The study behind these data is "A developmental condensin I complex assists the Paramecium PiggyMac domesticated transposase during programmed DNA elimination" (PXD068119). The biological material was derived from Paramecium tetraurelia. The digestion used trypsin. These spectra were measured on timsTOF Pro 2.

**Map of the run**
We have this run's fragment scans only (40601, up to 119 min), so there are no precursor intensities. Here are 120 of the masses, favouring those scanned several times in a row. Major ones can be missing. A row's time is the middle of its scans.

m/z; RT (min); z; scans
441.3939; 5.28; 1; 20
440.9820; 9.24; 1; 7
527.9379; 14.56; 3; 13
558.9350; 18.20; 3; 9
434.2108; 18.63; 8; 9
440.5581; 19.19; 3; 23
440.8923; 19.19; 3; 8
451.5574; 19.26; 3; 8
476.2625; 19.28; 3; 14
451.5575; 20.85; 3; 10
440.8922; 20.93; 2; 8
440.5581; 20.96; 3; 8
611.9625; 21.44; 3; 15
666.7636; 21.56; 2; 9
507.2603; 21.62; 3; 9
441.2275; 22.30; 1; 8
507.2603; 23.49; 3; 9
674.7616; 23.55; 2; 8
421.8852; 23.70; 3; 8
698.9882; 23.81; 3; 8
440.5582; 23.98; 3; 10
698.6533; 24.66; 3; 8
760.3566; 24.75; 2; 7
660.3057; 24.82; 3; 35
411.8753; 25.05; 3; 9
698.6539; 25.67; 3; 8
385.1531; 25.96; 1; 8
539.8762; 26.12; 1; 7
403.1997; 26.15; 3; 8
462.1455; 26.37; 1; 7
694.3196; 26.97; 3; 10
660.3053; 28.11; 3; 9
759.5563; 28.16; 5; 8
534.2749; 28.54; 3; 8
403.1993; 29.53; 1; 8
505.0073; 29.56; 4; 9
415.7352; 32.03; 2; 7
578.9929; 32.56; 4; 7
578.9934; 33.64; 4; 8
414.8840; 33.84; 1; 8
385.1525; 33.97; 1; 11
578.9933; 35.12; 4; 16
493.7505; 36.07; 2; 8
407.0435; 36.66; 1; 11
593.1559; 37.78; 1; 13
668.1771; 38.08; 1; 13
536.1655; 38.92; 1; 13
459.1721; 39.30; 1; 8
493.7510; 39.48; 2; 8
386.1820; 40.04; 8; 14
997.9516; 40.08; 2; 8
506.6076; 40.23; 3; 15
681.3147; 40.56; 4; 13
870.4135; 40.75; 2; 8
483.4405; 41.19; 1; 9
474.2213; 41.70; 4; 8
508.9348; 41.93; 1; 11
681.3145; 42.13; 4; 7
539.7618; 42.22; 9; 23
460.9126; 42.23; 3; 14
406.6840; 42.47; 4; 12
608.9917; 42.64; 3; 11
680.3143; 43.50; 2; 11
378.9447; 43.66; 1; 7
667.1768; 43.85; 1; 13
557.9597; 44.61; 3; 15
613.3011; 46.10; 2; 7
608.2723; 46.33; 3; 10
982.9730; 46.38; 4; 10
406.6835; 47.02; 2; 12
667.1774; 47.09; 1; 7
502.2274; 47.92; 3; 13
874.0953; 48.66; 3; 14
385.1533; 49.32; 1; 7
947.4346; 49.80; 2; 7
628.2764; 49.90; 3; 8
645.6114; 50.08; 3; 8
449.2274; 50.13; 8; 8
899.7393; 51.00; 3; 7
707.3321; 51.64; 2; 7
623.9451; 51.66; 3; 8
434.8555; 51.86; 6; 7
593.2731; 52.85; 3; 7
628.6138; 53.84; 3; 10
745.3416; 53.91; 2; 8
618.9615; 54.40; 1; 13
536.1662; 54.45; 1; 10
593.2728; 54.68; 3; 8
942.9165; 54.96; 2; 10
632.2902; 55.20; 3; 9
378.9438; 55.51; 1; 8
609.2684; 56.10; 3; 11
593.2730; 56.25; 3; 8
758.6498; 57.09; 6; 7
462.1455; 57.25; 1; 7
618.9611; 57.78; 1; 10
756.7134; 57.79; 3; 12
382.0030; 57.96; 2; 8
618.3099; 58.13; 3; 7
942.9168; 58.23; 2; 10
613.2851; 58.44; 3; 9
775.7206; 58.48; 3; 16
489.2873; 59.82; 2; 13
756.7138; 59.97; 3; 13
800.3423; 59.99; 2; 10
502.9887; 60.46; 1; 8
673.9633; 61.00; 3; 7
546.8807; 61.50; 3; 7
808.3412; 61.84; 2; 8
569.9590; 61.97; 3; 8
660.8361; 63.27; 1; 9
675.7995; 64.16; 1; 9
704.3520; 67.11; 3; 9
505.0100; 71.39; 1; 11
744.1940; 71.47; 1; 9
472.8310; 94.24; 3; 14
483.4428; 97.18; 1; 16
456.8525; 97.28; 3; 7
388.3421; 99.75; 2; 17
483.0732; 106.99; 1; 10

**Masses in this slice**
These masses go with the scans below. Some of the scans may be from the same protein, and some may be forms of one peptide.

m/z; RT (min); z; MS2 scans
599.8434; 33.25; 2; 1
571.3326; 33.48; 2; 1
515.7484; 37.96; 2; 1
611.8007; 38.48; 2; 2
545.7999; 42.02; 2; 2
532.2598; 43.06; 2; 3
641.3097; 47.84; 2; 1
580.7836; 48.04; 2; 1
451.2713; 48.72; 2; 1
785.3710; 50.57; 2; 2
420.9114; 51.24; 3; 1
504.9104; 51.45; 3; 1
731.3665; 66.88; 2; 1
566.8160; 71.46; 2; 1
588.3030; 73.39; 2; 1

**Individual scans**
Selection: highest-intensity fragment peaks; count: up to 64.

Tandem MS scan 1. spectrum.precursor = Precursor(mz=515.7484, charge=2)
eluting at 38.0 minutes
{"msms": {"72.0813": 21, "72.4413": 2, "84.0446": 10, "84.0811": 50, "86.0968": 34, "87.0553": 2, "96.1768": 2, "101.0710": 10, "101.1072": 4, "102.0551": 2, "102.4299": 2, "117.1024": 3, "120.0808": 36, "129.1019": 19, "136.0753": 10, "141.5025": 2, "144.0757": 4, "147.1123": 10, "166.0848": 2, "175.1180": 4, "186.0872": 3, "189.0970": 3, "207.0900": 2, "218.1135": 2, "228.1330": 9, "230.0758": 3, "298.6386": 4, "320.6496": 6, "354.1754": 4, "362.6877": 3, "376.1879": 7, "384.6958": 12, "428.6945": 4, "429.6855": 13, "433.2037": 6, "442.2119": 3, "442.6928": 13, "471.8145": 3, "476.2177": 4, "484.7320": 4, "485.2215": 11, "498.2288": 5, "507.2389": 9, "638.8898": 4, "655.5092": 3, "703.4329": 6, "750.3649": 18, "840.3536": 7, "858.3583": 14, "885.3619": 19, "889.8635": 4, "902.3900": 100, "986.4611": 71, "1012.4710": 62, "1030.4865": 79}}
Peptide: not identified

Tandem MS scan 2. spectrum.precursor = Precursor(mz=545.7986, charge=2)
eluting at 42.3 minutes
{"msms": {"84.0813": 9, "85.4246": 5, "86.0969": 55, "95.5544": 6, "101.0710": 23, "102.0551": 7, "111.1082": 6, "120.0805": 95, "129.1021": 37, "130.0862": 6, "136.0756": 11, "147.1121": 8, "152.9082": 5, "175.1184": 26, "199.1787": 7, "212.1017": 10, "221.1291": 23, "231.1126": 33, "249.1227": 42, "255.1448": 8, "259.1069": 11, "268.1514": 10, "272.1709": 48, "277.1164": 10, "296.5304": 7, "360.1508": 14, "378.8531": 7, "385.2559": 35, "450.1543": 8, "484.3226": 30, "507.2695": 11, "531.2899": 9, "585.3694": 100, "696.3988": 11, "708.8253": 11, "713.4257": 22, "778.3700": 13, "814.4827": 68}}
Peptide: EFTQTVLPR
Certainty: almost certain
Could also be: none
Source protein: 1,4-alpha-glucan branching enzyme (GSPATT00021358001, A0DXF8)
Annotation:
175.1184 → y1
272.1709 → y2
385.2559 → y3
484.3226 → y4
585.3694 → y5
713.4257 → y6
814.4827 → y7
277.1164 → b2
255.1448 → y2-NH3
696.3988 → y6-NH3
259.1069 → b2-H2O
360.1508 → b3-H2O
102.0551 → a1
249.1227 → a2
86.0969 → Imm-L/I
101.0710 → Imm-Q
120.0805 → Imm-F

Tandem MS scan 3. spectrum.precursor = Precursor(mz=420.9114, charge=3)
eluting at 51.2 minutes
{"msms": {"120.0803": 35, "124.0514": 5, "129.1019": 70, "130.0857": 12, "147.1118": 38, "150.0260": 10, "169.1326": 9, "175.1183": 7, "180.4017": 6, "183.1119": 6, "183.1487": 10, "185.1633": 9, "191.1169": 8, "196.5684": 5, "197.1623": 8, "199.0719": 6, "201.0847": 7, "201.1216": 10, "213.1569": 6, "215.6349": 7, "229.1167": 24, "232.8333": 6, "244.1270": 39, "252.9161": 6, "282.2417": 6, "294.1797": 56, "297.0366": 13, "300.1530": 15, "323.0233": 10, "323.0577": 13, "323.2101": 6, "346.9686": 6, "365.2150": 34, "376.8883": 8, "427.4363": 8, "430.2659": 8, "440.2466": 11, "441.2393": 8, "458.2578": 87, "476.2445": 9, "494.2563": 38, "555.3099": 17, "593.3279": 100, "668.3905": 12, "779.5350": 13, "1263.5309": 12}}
Peptide: KDTIPIVEAFK
Certainty: almost certain
Could also be: none
Source protein: DUF6815 domain-containing protein (GSPATT00015466001, A0DC22)
Annotation:
147.1118 → y1
294.1797 → y2
365.2150 → y3
183.1119 → y3++
494.2563 → y4
593.3279 → y5
244.1270 → b2
458.2578 → b4
555.3099 → b5
668.3905 → b6
129.1019 → y1-H2O
130.0857 → y1-NH3
476.2445 → y4-H2O
440.2466 → b4-H2O
430.2659 → a4
185.1633 → internal IV-CO
201.0847 → internal EA
201.1216 → internal VE-CO
213.1569 → internal IV
229.1167 → internal VE
300.1530 → internal VEA
120.0803 → Imm-F

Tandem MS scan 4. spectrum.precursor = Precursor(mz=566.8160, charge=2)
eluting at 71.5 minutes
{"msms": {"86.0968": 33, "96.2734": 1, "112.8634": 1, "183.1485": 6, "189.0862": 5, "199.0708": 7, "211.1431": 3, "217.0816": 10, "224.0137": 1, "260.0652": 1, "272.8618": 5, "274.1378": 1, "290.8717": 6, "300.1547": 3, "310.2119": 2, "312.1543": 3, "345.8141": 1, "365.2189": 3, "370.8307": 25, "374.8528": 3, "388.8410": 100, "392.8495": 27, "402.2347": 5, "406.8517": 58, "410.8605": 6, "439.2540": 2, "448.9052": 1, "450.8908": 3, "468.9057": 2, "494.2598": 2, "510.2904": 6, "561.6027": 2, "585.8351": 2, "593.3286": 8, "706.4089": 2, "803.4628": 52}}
Against scan 3, the neutral mass is about 128.09 Da lighter. The peaks in common include that scan's y3, y4 and y5.
Peptide: DTIPIVEAFK
Certainty: almost certain
Could also be: none
Source protein: DUF6815 domain-containing protein (GSPATT00015466001, A0DC22)
Annotation:
365.2189 → y3
494.2598 → y4
593.3286 → y5
706.4089 → y6
803.4628 → y7
402.2347 → y7++
217.0816 → b2
199.0708 → b2-H2O
312.1543 → b3-H2O
189.0862 → a2
300.1547 → internal VEA
310.2119 → internal PIV
439.2540 → internal PIVE
510.2904 → internal PIVEA
86.0968 → Imm-L/I

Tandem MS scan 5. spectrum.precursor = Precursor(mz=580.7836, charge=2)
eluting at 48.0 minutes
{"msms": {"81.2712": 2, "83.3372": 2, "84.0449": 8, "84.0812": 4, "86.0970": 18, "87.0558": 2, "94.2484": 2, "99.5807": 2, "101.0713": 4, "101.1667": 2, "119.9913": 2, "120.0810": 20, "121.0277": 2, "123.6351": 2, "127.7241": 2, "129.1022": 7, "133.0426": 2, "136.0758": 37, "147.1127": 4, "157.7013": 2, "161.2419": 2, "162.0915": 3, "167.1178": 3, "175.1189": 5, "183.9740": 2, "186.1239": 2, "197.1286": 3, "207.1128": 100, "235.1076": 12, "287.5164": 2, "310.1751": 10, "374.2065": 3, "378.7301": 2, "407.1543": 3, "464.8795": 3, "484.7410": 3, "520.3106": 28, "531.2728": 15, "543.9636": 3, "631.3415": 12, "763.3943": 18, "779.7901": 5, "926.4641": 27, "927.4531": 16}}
Peptide: SFYDQPLYK
Certainty: more likely than not
Could also be: none
Source protein: Transmembrane protein (GSPATT00019618001, A0DS97), if the peptide is right
Annotation:
147.1127 → y1
310.1751 → y2
520.3106 → y4
763.3943 → y6
926.4641 → y7
235.1076 → b2
129.1022 → y1-H2O
631.3415 → y5-NH3
207.1128 → a2
374.2065 → internal PLY
407.1543 → internal YDQ
84.0449 → Imm-Q-NH3
84.0812 → Imm-K-NH3
86.0970 → Imm-L/I
101.0713 → Imm-Q
120.0810 → Imm-F
136.0758 → Imm-Y

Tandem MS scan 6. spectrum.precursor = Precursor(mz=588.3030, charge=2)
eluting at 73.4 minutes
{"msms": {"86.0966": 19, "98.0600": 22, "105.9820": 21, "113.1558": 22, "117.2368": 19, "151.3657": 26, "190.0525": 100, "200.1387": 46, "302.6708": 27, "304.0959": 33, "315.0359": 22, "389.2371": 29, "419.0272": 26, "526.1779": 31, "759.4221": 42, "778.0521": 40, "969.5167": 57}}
Peptide: (+42.01)-M(+15.99)NIEQILEK
Certainty: almost certain
Could also be: none
Source protein: RING-type domain-containing protein (GSPATT00024345001, A0E8J9)
Annotation:
389.2371 → y3
759.4221 → y6
190.0525 → b1
304.0959 → b2
969.5167 → y8-NH3
86.0966 → Imm-L/I

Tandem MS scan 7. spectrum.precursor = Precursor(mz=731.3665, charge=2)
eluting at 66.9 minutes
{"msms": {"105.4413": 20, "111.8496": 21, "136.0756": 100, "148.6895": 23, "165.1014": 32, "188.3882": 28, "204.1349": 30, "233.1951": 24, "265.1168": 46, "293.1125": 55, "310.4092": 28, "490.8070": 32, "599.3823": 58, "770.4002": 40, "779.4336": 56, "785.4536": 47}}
Peptide: YESPEAWPELIK
Certainty: highly likely
Could also be: none
Source protein: DUF6815 domain-containing protein (GSPATT00015466001, A0DC22)
Annotation:
599.3823 → y5
785.4536 → y6
293.1125 → b2
265.1168 → a2
136.0756 → Imm-Y

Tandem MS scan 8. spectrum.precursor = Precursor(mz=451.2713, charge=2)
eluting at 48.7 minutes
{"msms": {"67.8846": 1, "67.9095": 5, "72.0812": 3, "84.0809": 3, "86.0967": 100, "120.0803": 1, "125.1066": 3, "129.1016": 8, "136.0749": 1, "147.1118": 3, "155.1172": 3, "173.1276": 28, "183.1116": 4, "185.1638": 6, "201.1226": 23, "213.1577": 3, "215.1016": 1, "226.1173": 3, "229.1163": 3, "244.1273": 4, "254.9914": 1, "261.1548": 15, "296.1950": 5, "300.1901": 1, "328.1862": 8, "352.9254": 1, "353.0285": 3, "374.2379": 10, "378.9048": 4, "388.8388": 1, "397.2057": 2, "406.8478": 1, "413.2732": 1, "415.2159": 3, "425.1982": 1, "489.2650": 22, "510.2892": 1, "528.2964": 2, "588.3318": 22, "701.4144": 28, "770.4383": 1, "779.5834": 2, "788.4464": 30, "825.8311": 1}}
Peptide: LSLVDLNK
Certainty: almost certain
Could also be: none
Source protein: DUF6815 domain-containing protein (GSPATT00015466001, A0DC22)
Annotation:
147.1118 → y1
261.1548 → y2
374.2379 → y3
489.2650 → y4
588.3318 → y5
701.4144 → y6
788.4464 → y7
201.1226 → b2
413.2732 → b4
528.2964 → b5
129.1016 → y1-H2O
244.1273 → y2-NH3
770.4383 → y7-H2O
183.1116 → b2-H2O
296.1950 → b3-H2O
510.2892 → b5-H2O
173.1276 → a2
185.1638 → internal LV-CO
213.1577 → internal LV
215.1016 → internal VD
229.1163 → internal DL
300.1901 → internal SLV
328.1862 → internal LVD
415.2159 → internal SLVD
72.0812 → Imm-V
84.0809 → Imm-K-NH3
86.0967 → Imm-L/I

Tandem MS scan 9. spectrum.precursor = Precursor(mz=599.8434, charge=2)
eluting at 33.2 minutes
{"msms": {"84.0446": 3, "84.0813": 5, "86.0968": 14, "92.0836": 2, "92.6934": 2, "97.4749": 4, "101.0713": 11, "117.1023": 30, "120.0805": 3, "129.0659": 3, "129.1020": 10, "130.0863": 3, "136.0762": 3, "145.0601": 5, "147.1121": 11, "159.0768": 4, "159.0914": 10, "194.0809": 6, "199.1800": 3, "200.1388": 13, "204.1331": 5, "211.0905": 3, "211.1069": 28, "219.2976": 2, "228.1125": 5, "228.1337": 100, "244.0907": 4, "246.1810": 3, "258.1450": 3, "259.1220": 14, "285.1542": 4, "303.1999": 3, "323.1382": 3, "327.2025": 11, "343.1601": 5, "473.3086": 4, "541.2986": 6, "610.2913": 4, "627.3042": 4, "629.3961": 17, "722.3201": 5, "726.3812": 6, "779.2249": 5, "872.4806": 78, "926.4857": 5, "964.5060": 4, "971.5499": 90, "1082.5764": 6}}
Peptide: VQVGE(+57.02)GVQVVK
Certainty: more likely than not
Could also be: none
Source protein: DUF6815 domain-containing protein (GSPATT00015466001, A0DC22), if the peptide is right
Annotation:
147.1121 → y1
246.1810 → y2
473.3086 → y4
629.3961 → y6
872.4806 → y8
971.5499 → y9
228.1337 → b2
327.2025 → b3
627.3042 → b6
726.3812 → b7
129.1020 → y1-H2O
130.0863 → y1-NH3
1082.5764 → y10-NH3
541.2986 → y10-H2O++
211.1069 → b2-NH3
200.1388 → a2
244.0907 → internal GE(+57.02)
285.1542 → internal QVG
343.1601 → internal VGE(+57.02)
84.0446 → Imm-Q-NH3
84.0813 → Imm-K-NH3
101.0713 → Imm-Q

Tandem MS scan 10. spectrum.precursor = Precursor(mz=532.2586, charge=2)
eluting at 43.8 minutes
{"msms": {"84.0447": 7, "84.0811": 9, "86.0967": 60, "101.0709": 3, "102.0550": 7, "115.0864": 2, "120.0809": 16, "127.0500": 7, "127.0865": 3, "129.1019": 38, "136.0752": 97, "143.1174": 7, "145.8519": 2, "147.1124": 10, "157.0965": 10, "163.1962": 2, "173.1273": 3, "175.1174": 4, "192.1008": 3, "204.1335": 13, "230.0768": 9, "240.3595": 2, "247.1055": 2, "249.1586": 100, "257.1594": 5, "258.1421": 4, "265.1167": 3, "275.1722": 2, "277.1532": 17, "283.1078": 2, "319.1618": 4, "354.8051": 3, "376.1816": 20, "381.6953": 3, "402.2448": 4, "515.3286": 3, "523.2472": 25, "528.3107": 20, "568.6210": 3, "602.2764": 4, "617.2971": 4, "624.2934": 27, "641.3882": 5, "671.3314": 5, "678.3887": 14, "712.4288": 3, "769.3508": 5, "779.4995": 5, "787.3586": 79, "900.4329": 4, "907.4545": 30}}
Peptide: YIYTFGDGK
Certainty: almost certain
Could also be: none
Source protein: Pyruvate phosphate dikinase AMP/ATP-binding domain-containing protein (GSPATT00015586001, A0DCE1)
Annotation:
147.1124 → y1
204.1335 → y2
319.1618 → y3
376.1816 → y4
523.2472 → y5
624.2934 → y6
787.3586 → y7
900.4329 → y8
277.1532 → b2
129.1019 → y1-H2O
769.3508 → y7-H2O
249.1586 → a2
230.0768 → internal GDG
247.1055 → internal YT-H2O
265.1167 → internal YT
84.0811 → Imm-K-NH3
86.0967 → Imm-L/I
120.0809 → Imm-F
136.0752 → Imm-Y

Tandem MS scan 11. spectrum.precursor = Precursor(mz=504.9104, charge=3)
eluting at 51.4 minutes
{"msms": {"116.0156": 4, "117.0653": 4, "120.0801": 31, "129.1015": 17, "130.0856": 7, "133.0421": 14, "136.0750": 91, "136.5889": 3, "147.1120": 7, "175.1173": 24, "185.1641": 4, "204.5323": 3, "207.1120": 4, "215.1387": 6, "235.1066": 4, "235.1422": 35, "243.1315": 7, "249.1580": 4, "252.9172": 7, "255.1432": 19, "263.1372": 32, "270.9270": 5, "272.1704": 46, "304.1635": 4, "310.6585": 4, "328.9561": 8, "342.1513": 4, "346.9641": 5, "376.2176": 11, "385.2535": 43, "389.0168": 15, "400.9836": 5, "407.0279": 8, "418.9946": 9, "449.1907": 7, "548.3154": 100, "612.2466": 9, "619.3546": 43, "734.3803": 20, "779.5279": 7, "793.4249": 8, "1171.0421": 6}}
Peptide: YVIENC(+57.02)DAYIPR
Certainty: almost certain
Could also be: none
Source protein: DUF6815 domain-containing protein (GSPATT00015466001, A0DC22)
Annotation:
175.1173 → y1
272.1704 → y2
136.5889 → y2++
385.2535 → y3
548.3154 → y4
619.3546 → y5
734.3803 → y6
263.1372 → b2
376.2176 → b3
255.1432 → y2-NH3
235.1422 → a2
207.1120 → internal AY-CO
215.1387 → internal IE-CO
235.1066 → internal AY
243.1315 → internal IE
133.0421 → Imm-C(cam)
136.0750 → Imm-Y

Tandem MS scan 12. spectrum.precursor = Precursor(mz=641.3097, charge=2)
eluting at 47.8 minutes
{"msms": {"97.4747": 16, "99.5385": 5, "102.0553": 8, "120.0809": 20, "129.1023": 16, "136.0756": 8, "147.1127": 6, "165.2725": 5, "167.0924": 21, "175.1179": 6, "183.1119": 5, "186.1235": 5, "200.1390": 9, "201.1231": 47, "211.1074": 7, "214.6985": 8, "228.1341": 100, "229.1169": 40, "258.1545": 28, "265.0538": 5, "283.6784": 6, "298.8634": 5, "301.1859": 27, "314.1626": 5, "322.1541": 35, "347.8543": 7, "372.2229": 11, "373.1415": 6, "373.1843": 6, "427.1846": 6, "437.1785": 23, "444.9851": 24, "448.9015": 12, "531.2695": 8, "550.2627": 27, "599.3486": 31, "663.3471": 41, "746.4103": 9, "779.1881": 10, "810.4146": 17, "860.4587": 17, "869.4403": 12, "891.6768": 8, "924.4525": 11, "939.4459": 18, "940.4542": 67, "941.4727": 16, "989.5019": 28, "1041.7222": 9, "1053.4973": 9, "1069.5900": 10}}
Peptide: VEENFIIDM(+15.99)R
Certainty: almost certain
Could also be: none
Source protein: DUF6815 domain-containing protein (GSPATT00015466001, A0DC22)
Annotation:
175.1179 → y1
322.1541 → y2
437.1785 → y3
550.2627 → y4
663.3471 → y5
810.4146 → y6
924.4525 → y7
1053.4973 → y8
229.1169 → b2
258.1545 → y2-CH4SO
599.3486 → y5-CH4SO
746.4103 → y6-CH4SO
860.4587 → y7-CH4SO
989.5019 → y8-CH4SO
211.1074 → b2-H2O
201.1231 → a2
102.0553 → Imm-E
120.0809 → Imm-F

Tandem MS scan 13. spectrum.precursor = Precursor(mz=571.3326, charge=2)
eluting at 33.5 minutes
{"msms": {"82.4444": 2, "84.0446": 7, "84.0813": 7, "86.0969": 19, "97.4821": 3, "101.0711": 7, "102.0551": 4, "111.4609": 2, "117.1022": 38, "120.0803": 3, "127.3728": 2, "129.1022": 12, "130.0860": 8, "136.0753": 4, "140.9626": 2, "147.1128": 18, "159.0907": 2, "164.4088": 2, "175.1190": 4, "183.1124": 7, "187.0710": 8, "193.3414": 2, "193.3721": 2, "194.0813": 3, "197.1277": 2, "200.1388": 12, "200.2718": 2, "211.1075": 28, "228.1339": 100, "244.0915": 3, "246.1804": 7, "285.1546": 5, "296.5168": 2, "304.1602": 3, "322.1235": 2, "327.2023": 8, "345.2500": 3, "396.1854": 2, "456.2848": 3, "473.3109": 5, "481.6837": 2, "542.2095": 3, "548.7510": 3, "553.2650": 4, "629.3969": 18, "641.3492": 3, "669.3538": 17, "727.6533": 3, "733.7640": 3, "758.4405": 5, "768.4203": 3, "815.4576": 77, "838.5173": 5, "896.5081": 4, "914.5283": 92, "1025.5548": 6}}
Peptide: VQVGEGVQVVK
Certainty: almost certain
Could also be: none
Source protein: DUF6815 domain-containing protein (GSPATT00015466001, A0DC22)
Annotation:
147.1128 → y1
246.1804 → y2
345.2500 → y3
473.3109 → y4
629.3969 → y6
758.4405 → y7
815.4576 → y8
914.5283 → y9
228.1339 → b2
327.2023 → b3
669.3538 → b7
129.1022 → y1-H2O
130.0860 → y1-NH3
456.2848 → y4-NH3
1025.5548 → y10-NH3
211.1075 → b2-NH3
553.2650 → b6-NH3
200.1388 → a2
187.0710 → internal GE
244.0915 → internal GEG
285.1546 → internal QVG
84.0446 → Imm-E-H2O
84.0813 → Imm-K-NH3
101.0711 → Imm-Q
102.0551 → Imm-E

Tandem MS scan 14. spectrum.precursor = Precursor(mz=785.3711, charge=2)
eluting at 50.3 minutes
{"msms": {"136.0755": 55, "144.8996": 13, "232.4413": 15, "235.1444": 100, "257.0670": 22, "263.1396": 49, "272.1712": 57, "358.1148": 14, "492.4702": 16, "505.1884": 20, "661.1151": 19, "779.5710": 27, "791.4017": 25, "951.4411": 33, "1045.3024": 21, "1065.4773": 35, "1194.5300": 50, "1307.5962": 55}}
Compared with scan 11, the neutral mass is about 57.02 Da heavier. Shared peaks include scan 11's b2 and y2. Shifted by that mass: scan 11's y6 to 791.4017.
Peptide: YVIENC(+57.02)D(+57.02)AYIPR
Certainty: more likely than not
Could also be: none
Source protein: DUF6815 domain-containing protein (GSPATT00015466001, A0DC22), if the peptide is right
Annotation:
272.1712 → y2
791.4017 → y6
951.4411 → y7
1065.4773 → y8
1194.5300 → y9
1307.5962 → y10
263.1396 → b2
235.1444 → a2
136.0755 → Imm-Y

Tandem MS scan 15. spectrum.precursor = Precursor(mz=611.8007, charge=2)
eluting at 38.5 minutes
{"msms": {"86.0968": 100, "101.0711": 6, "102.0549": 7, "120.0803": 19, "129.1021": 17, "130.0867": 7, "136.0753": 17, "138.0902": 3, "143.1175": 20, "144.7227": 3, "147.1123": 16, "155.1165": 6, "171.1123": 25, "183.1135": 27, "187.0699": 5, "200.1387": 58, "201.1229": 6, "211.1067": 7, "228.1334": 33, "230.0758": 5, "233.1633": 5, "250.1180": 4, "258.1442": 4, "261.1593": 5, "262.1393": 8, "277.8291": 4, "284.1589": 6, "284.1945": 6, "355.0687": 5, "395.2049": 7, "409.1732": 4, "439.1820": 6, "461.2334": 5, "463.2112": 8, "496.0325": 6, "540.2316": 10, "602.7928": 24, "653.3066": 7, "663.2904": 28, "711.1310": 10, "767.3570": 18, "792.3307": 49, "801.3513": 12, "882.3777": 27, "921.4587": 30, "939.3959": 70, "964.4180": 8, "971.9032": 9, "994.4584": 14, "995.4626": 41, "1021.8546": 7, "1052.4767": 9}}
Peptide: VAIFEAEGGSDK
Certainty: almost certain
Could also be: none
Source protein: DUF6815 domain-containing protein (GSPATT00015466001, A0DC22)
Annotation:
147.1123 → y1
262.1393 → y2
463.2112 → y5
663.2904 → y7
792.3307 → y8
939.3959 → y9
1052.4767 → y10
171.1123 → b2
284.1945 → b3
129.1021 → y1-H2O
130.0867 → y1-NH3
143.1175 → a2
602.7928 → prec-H2O++
187.0699 → internal EG
233.1633 → internal IF-CO
261.1593 → internal IF
461.2334 → internal AIFE
86.0968 → Imm-L/I
102.0549 → Imm-E
120.0803 → Imm-F

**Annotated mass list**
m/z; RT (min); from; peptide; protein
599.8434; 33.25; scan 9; VQVGE(+57.02)GVQVVK (uncertain); DUF6815 domain-containing protein (A0DC22), if the peptide is right
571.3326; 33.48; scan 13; VQVGEGVQVVK; DUF6815 domain-containing protein (A0DC22)
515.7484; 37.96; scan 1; no label; -
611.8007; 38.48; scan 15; VAIFEAEGGSDK; DUF6815 domain-containing protein (A0DC22)
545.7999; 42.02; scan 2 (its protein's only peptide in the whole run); EFTQTVLPR; 1,4-alpha-glucan branching enzyme (A0DXF8) (rests on one peptide)
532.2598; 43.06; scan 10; YIYTFGDGK; Pyruvate phosphate dikinase AMP/ATP-binding domain-containing protein (A0DCE1)
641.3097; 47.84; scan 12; VEENFIIDM(+15.99)R; DUF6815 domain-containing protein (A0DC22)
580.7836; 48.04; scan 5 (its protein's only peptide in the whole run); SFYDQPLYK (uncertain); Transmembrane protein (A0DS97), if the peptide is right (rests on one peptide)
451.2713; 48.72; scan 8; LSLVDLNK; DUF6815 domain-containing protein (A0DC22)
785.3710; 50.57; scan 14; YVIENC(+57.02)D(+57.02)AYIPR (uncertain); DUF6815 domain-containing protein (A0DC22), if the peptide is right
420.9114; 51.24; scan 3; KDTIPIVEAFK; DUF6815 domain-containing protein (A0DC22)
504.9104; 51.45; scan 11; YVIENC(+57.02)DAYIPR; DUF6815 domain-containing protein (A0DC22)
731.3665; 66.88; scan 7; YESPEAWPELIK; DUF6815 domain-containing protein (A0DC22)
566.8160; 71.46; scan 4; DTIPIVEAFK; DUF6815 domain-containing protein (A0DC22)
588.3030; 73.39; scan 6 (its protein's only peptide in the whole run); (+42.01)-M(+15.99)NIEQILEK; RING-type domain-containing protein (A0E8J9) (rests on one peptide)

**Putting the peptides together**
- Scans 3, 4, 7, 8, 11, 12, 13 and 15: 8 peptides of DUF6815 domain-containing protein (GSPATT00015466001, A0DC22). These scans cover residues 11-22, 29-39, 61-72, 113-120, 166-176, 214-223 and 269-280 of its 362 residues. Scans 9 and 14 may belong here too.